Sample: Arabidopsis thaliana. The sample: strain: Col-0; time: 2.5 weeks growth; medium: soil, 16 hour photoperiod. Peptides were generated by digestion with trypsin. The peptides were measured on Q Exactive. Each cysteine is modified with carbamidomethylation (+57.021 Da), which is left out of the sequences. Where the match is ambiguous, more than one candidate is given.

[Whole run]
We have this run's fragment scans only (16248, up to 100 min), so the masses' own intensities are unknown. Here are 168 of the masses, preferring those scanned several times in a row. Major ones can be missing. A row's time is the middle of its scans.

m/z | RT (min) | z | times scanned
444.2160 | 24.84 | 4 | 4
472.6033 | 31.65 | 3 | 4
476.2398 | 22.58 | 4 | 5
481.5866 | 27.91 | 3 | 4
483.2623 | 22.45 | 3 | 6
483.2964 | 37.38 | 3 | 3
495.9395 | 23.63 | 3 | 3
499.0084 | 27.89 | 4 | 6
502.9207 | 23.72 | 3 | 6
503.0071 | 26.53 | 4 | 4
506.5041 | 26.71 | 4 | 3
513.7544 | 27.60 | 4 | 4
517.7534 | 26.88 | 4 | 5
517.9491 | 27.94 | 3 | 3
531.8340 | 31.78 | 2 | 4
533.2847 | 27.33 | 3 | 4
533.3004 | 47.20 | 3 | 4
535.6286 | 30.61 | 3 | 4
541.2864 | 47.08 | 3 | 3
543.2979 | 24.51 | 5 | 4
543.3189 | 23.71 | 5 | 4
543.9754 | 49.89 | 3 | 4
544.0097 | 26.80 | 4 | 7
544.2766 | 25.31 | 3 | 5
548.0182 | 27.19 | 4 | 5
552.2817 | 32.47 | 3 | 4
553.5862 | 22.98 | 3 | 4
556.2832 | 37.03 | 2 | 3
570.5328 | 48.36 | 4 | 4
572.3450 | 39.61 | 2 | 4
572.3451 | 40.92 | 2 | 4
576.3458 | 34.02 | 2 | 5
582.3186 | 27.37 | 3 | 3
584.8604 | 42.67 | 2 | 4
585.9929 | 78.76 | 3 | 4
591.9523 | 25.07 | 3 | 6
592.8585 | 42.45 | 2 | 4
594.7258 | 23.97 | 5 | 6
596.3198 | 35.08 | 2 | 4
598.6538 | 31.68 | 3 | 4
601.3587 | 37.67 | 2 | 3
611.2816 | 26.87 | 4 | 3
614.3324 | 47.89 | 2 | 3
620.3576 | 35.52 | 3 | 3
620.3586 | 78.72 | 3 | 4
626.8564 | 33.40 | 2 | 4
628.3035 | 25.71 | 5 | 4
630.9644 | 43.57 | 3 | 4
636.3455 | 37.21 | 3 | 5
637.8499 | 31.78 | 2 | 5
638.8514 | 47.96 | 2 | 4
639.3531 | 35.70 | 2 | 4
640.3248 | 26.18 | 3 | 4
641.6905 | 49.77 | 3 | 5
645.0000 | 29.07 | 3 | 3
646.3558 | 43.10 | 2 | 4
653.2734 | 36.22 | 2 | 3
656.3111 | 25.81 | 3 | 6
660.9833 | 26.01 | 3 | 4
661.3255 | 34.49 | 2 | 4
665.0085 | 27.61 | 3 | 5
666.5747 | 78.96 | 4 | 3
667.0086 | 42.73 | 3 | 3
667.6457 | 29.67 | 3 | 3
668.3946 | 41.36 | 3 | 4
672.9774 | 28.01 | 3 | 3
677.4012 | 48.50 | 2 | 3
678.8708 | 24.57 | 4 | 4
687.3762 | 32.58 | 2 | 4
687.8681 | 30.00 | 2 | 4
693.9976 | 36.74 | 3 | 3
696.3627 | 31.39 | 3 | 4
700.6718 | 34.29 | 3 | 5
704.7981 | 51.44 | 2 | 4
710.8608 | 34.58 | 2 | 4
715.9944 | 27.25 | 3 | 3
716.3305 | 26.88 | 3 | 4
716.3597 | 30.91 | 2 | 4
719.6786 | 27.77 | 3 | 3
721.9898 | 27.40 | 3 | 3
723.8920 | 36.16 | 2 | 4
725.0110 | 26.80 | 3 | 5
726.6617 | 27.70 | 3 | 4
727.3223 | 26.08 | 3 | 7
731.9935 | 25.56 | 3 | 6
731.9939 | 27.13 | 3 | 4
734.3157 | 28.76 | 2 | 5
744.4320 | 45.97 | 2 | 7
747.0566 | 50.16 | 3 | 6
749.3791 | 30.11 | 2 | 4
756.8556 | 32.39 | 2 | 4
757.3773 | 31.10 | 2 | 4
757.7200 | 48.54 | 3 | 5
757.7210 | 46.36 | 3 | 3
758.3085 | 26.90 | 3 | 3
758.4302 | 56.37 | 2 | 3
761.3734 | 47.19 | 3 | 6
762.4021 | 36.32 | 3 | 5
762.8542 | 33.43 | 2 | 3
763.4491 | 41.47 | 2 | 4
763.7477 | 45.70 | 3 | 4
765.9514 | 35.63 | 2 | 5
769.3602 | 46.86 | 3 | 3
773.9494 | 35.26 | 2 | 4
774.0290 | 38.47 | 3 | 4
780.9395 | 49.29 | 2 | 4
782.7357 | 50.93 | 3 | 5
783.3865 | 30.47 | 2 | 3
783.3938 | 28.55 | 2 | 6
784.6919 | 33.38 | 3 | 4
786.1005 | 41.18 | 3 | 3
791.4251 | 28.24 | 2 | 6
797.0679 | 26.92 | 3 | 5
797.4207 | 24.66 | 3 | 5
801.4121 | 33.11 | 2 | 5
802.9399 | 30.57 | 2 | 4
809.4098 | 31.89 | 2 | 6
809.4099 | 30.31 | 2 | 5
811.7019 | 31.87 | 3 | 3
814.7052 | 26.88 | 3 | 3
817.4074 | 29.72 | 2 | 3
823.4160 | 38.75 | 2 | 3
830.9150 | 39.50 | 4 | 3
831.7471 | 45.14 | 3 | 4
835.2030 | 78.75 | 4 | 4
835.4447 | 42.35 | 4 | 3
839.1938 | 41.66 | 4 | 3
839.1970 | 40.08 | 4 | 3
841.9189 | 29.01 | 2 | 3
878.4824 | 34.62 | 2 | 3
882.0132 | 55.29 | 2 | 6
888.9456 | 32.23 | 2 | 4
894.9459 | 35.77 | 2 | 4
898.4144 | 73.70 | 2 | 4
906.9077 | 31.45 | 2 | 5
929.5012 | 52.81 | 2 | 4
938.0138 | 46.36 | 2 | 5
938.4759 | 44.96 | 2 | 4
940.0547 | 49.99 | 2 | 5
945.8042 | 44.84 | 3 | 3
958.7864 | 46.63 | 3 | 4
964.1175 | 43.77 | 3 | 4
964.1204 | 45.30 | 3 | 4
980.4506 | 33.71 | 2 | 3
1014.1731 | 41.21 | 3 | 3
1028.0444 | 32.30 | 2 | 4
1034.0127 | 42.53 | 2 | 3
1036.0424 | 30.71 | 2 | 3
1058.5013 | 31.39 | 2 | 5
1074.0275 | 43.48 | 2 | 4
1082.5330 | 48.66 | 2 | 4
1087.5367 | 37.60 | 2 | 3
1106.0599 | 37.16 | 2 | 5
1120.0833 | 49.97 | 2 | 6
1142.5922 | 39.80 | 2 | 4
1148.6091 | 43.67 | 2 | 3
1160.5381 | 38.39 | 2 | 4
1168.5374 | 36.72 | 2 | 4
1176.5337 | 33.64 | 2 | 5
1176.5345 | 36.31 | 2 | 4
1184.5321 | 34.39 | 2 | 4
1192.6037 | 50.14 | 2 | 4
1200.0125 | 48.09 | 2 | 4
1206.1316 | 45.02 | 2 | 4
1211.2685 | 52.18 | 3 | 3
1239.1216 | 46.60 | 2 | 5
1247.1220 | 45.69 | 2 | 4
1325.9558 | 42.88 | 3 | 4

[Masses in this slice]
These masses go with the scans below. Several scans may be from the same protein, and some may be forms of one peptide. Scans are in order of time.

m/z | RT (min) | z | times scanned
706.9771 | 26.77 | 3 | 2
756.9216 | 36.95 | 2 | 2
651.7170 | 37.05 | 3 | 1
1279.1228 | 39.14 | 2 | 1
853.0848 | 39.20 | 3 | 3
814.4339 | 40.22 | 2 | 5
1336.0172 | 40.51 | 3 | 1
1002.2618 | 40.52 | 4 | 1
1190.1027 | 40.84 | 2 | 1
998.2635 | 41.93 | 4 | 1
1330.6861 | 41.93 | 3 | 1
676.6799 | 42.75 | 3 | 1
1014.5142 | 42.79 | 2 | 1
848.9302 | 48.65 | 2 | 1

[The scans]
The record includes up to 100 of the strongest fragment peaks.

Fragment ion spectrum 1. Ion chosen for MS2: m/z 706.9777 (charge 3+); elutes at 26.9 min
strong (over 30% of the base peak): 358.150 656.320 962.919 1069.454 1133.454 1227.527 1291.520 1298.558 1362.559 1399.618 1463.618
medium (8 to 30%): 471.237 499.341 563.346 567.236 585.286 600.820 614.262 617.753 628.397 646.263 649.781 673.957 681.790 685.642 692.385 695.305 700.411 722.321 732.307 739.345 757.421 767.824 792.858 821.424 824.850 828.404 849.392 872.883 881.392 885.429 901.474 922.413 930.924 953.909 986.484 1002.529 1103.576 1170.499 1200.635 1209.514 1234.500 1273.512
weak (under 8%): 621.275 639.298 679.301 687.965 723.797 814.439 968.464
Candidate: unknown

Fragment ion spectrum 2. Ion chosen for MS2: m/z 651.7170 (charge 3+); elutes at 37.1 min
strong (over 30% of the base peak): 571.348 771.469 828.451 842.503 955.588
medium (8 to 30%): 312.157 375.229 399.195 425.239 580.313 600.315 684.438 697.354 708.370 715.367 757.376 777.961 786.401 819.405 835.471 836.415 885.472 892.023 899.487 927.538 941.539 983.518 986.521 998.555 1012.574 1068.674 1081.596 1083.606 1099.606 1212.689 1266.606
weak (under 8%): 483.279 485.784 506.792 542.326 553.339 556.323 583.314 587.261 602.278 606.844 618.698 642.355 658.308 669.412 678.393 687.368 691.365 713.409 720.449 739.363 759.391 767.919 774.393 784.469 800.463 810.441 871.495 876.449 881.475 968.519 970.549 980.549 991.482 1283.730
Candidate: VAIDDKDKILASIPVDLK
Match confidence: 0.99
Competing matches: none
Labelled peaks: {"375.229": "y3", "571.348": "y5", "684.438": "y6", "771.469": "y7", "842.503": "y8", "955.588": "y9", "1068.674": "y10", "720.449": "y13^2", "777.961": "y14^2", "835.471": "y15^2", "892.023": "y16^2", "927.538": "y17^2", "618.698": "y17^3", "642.355": "b6", "757.376": "b7", "885.472": "b8", "998.555": "b9", "556.323": "b10^2", "553.339": "y5-18", "739.363": "b7-18", "980.549": "b9-18", "312.157": "internal PVD", "425.239": "internal IPVD"}

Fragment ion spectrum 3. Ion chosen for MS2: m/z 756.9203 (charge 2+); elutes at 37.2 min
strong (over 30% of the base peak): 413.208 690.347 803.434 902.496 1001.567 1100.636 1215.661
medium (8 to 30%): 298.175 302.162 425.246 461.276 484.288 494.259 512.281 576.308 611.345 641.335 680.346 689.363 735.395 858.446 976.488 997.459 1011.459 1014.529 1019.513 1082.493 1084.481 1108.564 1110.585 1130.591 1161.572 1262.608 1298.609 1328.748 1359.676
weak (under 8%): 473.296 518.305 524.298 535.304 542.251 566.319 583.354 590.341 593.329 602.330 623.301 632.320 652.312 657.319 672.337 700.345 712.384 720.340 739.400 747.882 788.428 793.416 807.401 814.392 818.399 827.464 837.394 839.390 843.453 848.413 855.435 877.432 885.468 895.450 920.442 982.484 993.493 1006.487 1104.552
Candidate: SPLDVVVINDTGGVK
Match confidence: 0.99
Competing matches: none
Labelled peaks: {"461.276": "y5", "576.308": "y6", "690.347": "y7", "803.434": "y8", "902.496": "y9", "1001.567": "y10", "1100.636": "y11", "1215.661": "y12", "1328.748": "y13", "298.175": "b3", "413.208": "b4", "512.281": "b5", "611.345": "b6", "672.337": "y7-18", "885.468": "y9-17", "494.259": "b5-18", "593.329": "b6-18", "425.246": "internal PLDV"}

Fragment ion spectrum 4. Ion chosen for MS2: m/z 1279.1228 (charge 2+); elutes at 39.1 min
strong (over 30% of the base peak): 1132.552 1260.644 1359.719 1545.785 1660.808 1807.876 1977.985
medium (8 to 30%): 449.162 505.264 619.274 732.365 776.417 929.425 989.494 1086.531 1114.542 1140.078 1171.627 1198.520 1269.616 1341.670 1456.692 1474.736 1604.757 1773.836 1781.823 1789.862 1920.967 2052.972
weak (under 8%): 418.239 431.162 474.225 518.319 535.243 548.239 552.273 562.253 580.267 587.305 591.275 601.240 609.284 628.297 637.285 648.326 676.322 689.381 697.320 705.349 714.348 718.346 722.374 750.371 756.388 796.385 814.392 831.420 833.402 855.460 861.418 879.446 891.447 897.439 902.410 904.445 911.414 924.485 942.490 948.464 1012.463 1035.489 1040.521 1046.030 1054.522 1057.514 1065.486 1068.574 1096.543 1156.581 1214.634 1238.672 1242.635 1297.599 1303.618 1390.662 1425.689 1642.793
Candidate: YDSTLGIFDADVKPSGDSALSVDGK
Match confidence: 0.99
Competing matches: none
Labelled peaks: {"505.264": "y5", "689.381": "y7", "776.417": "y8", "891.447": "y9", "948.464": "y10", "1035.489": "y11", "1132.552": "y12", "1260.644": "y13", "1359.719": "y14", "1474.736": "y15", "1545.785": "y16", "1660.808": "y17", "1807.876": "y18", "904.445": "y18^2", "1920.967": "y19", "1977.985": "y20", "989.494": "y20^2", "1046.030": "y21^2", "1140.078": "y23^2", "580.267": "b5", "637.285": "b6", "750.371": "b7", "897.439": "b8", "1012.463": "b9", "1198.520": "b11", "1297.599": "b12", "1425.689": "b13", "1781.823": "b17", "2052.972": "b20", "1114.542": "y12-18", "1242.635": "y13-18", "1642.793": "y17-18", "1789.862": "y18-18", "449.162": "b4-18", "562.253": "b5-18", "619.274": "b6-18", "732.365": "b7-18", "1065.486": "b10-18", "796.385": "b15-18^2", "722.374": "a7"}

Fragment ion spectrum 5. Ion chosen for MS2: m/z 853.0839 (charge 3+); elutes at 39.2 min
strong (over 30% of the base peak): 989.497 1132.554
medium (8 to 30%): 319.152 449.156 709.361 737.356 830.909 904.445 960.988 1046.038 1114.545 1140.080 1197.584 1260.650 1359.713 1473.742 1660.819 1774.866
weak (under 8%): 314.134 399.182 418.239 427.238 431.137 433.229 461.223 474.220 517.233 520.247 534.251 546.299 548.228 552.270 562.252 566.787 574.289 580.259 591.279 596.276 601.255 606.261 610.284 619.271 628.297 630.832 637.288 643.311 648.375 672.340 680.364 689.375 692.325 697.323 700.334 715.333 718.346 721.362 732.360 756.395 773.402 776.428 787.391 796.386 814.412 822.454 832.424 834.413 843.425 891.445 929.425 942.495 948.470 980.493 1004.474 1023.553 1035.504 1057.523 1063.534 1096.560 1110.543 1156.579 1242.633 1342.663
The same neutral mass as scan 4, at another charge and at about the same time. The peaks in common include scan 4's y12, y13, y14, y17, y18^2, y20^2, y21^2 and y23^2.
Candidate: YDSTLGIFDADVKPSGDSALSVDGK
Match confidence: 0.99
Competing matches: none
Labelled peaks: {"418.239": "y4", "776.428": "y8", "891.445": "y9", "948.470": "y10", "1035.504": "y11", "1132.554": "y12", "566.787": "y12^2", "1260.650": "y13", "630.832": "y13^2", "1359.713": "y14", "680.364": "y14^2", "773.402": "y16^2", "1660.819": "y17", "830.909": "y17^2", "904.445": "y18^2", "960.988": "y19^2", "989.497": "y20^2", "1046.038": "y21^2", "1096.560": "y22^2", "1140.080": "y23^2", "1197.584": "y24^2", "580.259": "b5", "637.288": "b6", "1114.545": "y12-18", "1242.633": "y13-18", "980.493": "y20-18^2", "562.252": "b5-18", "619.271": "b6-18", "732.360": "b7-18", "796.386": "b15-18^2", "552.270": "a5"}

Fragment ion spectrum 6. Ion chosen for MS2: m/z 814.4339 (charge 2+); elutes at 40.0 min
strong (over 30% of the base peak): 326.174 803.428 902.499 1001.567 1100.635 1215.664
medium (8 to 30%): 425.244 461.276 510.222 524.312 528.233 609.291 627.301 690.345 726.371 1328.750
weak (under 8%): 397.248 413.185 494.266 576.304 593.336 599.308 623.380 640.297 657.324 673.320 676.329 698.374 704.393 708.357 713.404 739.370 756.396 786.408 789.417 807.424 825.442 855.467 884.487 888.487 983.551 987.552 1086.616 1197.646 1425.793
Relative to scan 3, this peptide measures about 115.03 Da heavier. Shared peaks include that scan's y6, y7, y8, y9, y10, y11, y12 and y13. Moved by the same mass: scan 3's b4 to 528.233 (b5 here), b5 to 627.301 (b6 here), b6 to 726.371 (b7 here).
Candidate: DSPLDVVVINDTGGVK
Match confidence: 0.99
Competing matches: none
Labelled peaks: {"461.276": "y5", "576.304": "y6", "690.345": "y7", "803.428": "y8", "902.499": "y9", "1001.567": "y10", "1100.635": "y11", "1215.664": "y12", "1328.750": "y13", "1425.793": "y14", "713.404": "y14^2", "528.233": "b5", "627.301": "b6", "726.371": "b7", "825.442": "b8", "673.320": "y7-17", "786.408": "y8-17", "884.487": "y9-18", "983.551": "y10-18", "1197.646": "y12-18", "704.393": "y14-18^2", "510.222": "b5-18", "609.291": "b6-18", "708.357": "b7-18", "807.424": "b8-18", "599.308": "a6", "698.374": "a7", "326.174": "internal PLD", "425.244": "internal PLDV", "524.312": "internal PLDVV", "623.380": "internal PLDVVV"}

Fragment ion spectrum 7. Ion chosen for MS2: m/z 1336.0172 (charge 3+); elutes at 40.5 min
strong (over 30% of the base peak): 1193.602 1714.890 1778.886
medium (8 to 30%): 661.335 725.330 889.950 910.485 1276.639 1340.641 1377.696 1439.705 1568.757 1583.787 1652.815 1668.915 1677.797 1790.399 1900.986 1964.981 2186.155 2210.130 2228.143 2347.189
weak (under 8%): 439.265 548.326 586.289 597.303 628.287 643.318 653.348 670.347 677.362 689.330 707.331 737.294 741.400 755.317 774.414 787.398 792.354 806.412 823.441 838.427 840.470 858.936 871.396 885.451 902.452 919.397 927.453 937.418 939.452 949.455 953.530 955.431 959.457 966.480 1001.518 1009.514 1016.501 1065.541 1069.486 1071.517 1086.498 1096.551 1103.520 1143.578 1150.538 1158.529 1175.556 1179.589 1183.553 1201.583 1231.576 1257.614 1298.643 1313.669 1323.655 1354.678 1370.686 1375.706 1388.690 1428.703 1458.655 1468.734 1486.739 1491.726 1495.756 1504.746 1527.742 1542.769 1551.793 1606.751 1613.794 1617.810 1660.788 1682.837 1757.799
Candidate: LNTVNQAVITEDGSGKVESVSVPLEVM[Oxidation]PSGQFEPLYR
Match confidence: 0.90
Competing matches: none
Labelled peaks: {"548.326": "y4", "677.362": "y5", "1009.514": "y8", "1096.551": "y9", "1193.602": "y10", "597.303": "y10^2", "1340.641": "y11", "1439.705": "y12", "1568.757": "y13", "1778.886": "y15", "889.950": "y15^2", "1964.981": "y17", "1354.678": "y25^2", "1583.787": "y29^2", "670.347": "b6", "741.400": "b7", "840.470": "b8", "953.530": "b9", "1298.643": "b12", "2228.143": "b22", "1527.742": "b30^2", "806.412": "y6-18", "1276.639": "y11-64", "1375.706": "y12-64", "1504.746": "y13-64", "1714.890": "y15-64", "1900.986": "y17-64", "1551.793": "y29-64^2", "823.441": "b8-17", "2210.130": "b22-18", "586.289": "internal PLEVM[Oxidation]"}

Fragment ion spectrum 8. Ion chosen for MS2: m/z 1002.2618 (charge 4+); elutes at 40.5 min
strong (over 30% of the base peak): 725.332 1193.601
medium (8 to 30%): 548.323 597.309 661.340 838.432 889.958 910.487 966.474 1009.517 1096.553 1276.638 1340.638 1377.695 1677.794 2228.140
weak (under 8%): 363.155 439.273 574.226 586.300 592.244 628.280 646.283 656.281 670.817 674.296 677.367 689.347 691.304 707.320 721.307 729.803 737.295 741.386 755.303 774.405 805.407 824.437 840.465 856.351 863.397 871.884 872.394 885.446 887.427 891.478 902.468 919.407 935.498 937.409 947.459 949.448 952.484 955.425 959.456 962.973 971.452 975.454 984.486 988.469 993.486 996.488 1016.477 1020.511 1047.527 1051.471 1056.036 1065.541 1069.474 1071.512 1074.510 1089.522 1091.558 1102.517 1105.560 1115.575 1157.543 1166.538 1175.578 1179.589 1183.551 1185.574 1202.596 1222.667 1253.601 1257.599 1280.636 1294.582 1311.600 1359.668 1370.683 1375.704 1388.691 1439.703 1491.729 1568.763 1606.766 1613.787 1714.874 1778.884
Same neutral mass as scan 7, at another charge and at about the same time. Recurring here: scan 7's y9, y10, y10^2, y11, y12, y13, y15 and y15^2.
Candidate: LNTVNQAVITEDGSGKVESVSVPLEVM[Oxidation]PSGQFEPLYR
Match confidence: 0.90
Competing matches: none
Labelled peaks: {"548.323": "y4", "677.367": "y5", "824.437": "y6", "952.484": "y7", "1009.517": "y8", "1096.553": "y9", "1193.601": "y10", "597.309": "y10^2", "1340.638": "y11", "670.817": "y11^2", "1439.703": "y12", "1568.763": "y13", "1778.884": "y15", "889.958": "y15^2", "741.386": "b7", "840.465": "b8", "2228.140": "b22", "1175.578": "y10-18", "1276.638": "y11-64", "1375.704": "y12-64", "1280.636": "b12-18", "805.407": "b16-18^2", "962.973": "b19-18^2", "1056.036": "b21-18^2", "1105.560": "b22-18^2", "646.283": "internal PSGQFE"}

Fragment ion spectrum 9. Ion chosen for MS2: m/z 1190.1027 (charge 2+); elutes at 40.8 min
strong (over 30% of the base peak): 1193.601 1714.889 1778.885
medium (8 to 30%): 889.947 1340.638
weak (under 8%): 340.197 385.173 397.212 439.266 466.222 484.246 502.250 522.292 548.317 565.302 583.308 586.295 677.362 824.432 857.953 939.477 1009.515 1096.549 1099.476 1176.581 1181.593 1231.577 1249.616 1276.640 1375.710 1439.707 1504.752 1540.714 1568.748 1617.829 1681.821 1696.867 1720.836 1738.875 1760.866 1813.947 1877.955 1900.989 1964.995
Relative to scan 8, this peptide measures about 1626.83 Da lighter. The peaks in common include that scan's y8, y9, y10, y11, y12, y13, y15 and y15^2.
Candidate: VESVSVPLEVM[Oxidation]PSGQFEPLYR
Match confidence: 0.99
Competing matches: none
Labelled peaks: {"548.317": "y4", "677.362": "y5", "824.432": "y6", "1009.515": "y8", "1096.549": "y9", "1193.601": "y10", "1340.638": "y11", "1439.707": "y12", "1568.748": "y13", "1681.821": "y14", "1778.885": "y15", "889.947": "y15^2", "1877.955": "y16", "939.477": "y16^2", "1964.995": "y17", "502.250": "b5", "1176.581": "y10-17", "1276.640": "y11-64", "1375.710": "y12-64", "1504.752": "y13-64", "1617.829": "y14-64", "1714.889": "y15-64", "1760.866": "y15-18", "857.953": "y15-64^2", "1813.947": "y16-64", "1900.989": "y17-64", "397.212": "b4-18", "484.246": "b5-18", "583.308": "b6-18", "1181.593": "precursor-17^2", "586.295": "internal PLEVM[Oxidation]"}

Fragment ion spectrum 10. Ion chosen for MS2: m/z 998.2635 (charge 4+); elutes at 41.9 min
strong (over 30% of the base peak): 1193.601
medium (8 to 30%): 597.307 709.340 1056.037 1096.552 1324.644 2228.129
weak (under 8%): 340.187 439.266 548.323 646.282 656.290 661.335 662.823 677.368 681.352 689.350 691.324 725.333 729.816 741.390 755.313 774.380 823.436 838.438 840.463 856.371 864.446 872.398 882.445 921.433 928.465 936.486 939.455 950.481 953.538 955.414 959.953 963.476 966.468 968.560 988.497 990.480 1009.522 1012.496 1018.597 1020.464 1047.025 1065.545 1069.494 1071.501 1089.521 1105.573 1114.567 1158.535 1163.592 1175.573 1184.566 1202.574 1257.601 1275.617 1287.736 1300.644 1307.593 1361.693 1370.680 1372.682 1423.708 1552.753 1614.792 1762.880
Against scan 8, this peptide measures about 15.99 Da lighter. The peaks in common include scan 8's b8, b22, y4, y5, y8, y9, y10 and y10^2. Shifted by that mass, divided by the ion's charge: scan 8's y11 to 1324.644, y11^2 to 662.823, y12 to 1423.708, y13 to 1552.753, y15 to 1762.880.
Candidate: LNTVNQAVITEDGSGKVESVSVPLEVMPSGQFEPLYR
Match confidence: 0.90
Competing matches: none
Labelled peaks: {"548.323": "y4", "677.368": "y5", "1009.522": "y8", "1096.552": "y9", "1193.601": "y10", "597.307": "y10^2", "1324.644": "y11", "662.823": "y11^2", "1423.708": "y12", "1552.753": "y13", "1762.880": "y15", "936.486": "y26^3", "741.390": "b7", "840.463": "b8", "953.538": "b9", "928.465": "b18^2", "2228.129": "b22", "1114.567": "b22^2", "1175.573": "y10-18", "1307.593": "y11-17", "966.468": "y17-17^2", "823.436": "b8-17", "963.476": "b19-17^2", "1056.037": "b21-18^2", "1105.573": "b22-18^2", "340.187": "internal PLE", "646.282": "internal PSGQFE"}

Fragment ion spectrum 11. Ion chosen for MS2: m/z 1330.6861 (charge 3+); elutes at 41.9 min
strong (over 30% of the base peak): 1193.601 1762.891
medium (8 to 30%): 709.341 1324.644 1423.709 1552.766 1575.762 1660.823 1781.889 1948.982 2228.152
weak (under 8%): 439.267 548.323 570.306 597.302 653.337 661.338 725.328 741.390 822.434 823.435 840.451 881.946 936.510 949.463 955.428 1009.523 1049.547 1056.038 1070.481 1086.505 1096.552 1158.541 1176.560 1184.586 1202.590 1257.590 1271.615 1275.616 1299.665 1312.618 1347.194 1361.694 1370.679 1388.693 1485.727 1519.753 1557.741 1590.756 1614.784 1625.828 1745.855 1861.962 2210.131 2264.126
The same neutral mass as scan 10, in a different charge state and at about the same time. The peaks in common include that scan's y8, y9, y10, y10^2, y11, y12, y13 and y15.
Candidate: LNTVNQAVITEDGSGKVESVSVPLEVMPSGQFEPLYR
Match confidence: 0.90
Competing matches: none
Labelled peaks: {"548.323": "y4", "1009.523": "y8", "1096.552": "y9", "1193.601": "y10", "597.302": "y10^2", "1324.644": "y11", "1423.709": "y12", "1552.766": "y13", "1762.891": "y15", "881.946": "y15^2", "1861.962": "y16", "1948.982": "y17", "2264.126": "y20", "1575.762": "y29^2", "1660.823": "y31^2", "1781.889": "y33^2", "741.390": "b7", "840.451": "b8", "2228.152": "b22", "1519.753": "b30^2", "1176.560": "y10-17", "1745.855": "y15-17", "653.337": "b6-17", "822.434": "b8-18", "823.435": "b8-17", "936.510": "b9-17", "1056.038": "b21-18^2", "2210.131": "b22-18"}

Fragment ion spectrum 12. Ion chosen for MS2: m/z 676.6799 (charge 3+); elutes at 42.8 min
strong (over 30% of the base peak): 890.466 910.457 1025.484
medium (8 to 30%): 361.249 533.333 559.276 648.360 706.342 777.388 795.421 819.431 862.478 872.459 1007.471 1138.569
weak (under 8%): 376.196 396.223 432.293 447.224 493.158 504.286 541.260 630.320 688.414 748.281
Candidate: SDLKDFLAIDDFDTATIK
Match confidence: 0.99
Competing matches: none
Labelled peaks: {"361.249": "y3", "533.333": "y5", "648.360": "y6", "910.457": "y8", "1025.484": "y9", "1138.569": "y10", "559.276": "b5", "706.342": "b6", "819.431": "b7", "890.466": "b8", "1007.471": "y9-18", "541.260": "b5-18", "872.459": "b8-18", "862.478": "a8", "447.224": "internal DFLA", "493.158": "internal DDFD", "504.286": "internal LKDF"}

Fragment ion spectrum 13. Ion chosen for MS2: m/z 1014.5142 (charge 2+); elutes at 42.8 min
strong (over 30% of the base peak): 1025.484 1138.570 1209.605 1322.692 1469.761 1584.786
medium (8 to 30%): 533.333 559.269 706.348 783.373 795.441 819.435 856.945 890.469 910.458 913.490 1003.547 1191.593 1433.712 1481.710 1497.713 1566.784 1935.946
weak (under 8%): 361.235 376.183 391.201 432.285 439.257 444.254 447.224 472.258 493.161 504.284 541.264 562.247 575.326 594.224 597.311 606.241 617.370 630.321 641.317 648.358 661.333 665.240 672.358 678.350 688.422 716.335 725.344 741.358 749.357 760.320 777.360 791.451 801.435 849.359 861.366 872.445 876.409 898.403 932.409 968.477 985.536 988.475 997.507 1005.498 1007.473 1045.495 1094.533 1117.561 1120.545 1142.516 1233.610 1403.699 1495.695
The same neutral mass as scan 12, at another charge and at about the same time. Shared peaks include scan 12's b6, b7, b8, y5, y6, y8, y9 and y10.
Candidate: SDLKDFLAIDDFDTATIK
Match confidence: 0.99
Competing matches: none
Labelled peaks: {"432.285": "y4", "533.333": "y5", "648.358": "y6", "910.458": "y8", "1025.484": "y9", "1138.570": "y10", "1209.605": "y11", "1322.692": "y12", "1469.761": "y13", "1584.786": "y14", "856.945": "y15^2", "913.490": "y16^2", "444.254": "b4", "559.269": "b5", "706.348": "b6", "819.435": "b7", "890.469": "b8", "1003.547": "b9", "1233.610": "b11", "1495.695": "b13", "1007.473": "y9-18", "1120.545": "y10-18", "1191.593": "y11-18", "1566.784": "y14-18", "541.264": "b5-18", "985.536": "b9-18", "876.409": "b16-17^2", "678.350": "a6", "391.201": "internal KDF", "447.224": "internal DFLA", "493.161": "internal DDFD", "504.284": "internal LKDF"}

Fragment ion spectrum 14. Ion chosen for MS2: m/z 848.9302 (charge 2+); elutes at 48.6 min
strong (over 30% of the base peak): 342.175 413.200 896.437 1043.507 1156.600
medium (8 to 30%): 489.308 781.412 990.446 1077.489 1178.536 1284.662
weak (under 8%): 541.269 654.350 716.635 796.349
Candidate: M[Oxidation]HKQIM[Oxidation]SLVDTFSK
Match confidence: 0.60
Competing matches: other (prob. 0.40)
Labelled peaks: {"1043.507": "y9", "1156.600": "y10", "1284.662": "y11", "413.200": "b3", "654.350": "b5"}

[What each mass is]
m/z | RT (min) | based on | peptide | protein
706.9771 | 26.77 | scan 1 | unknown | -
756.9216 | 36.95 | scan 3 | SPLDVVVINDTGGVK | GAPA2
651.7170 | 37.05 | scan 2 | VAIDDKDKILASIPVDLK | CYP37
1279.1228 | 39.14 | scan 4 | YDSTLGIFDADVKPSGDSALSVDGK | GAPA2
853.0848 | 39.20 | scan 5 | YDSTLGIFDADVKPSGDSALSVDGK | GAPA2
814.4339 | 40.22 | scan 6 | DSPLDVVVINDTGGVK | GAPA2
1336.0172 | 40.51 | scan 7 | LNTVNQAVITEDGSGKVESVSVPLEVM[Oxidation]PSGQFEPLYR | CYP37
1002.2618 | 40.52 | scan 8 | LNTVNQAVITEDGSGKVESVSVPLEVM[Oxidation]PSGQFEPLYR | CYP37
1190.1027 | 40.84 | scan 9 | VESVSVPLEVM[Oxidation]PSGQFEPLYR | CYP37
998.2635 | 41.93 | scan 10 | LNTVNQAVITEDGSGKVESVSVPLEVMPSGQFEPLYR | CYP37
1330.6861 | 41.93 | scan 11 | LNTVNQAVITEDGSGKVESVSVPLEVMPSGQFEPLYR | CYP37
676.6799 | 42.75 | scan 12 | SDLKDFLAIDDFDTATIK | OTC
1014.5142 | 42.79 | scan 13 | SDLKDFLAIDDFDTATIK | OTC
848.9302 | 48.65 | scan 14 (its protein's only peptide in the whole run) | M[Oxidation]HKQIM[Oxidation]SLVDTFSK (uncertain) | MDF20.19, if the peptide is right (rests on one peptide)

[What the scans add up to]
- Scans 2, 7, 8, 9, 10 and 11: 3 peptides of Peptidyl-prolyl cis-trans isomerase CYP37, chloroplastic (CYP37, P82869). These scans cover residues 176-193 and 323-359 of its 466 residues.
- Scans 3, 4, 5 and 6: 3 peptides of Glyceraldehyde-3-phosphate dehydrogenase GAPA2, chloroplastic (GAPA2, Q9LPW0). These scans cover residues 88-103 and 111-135 of its 399 residues.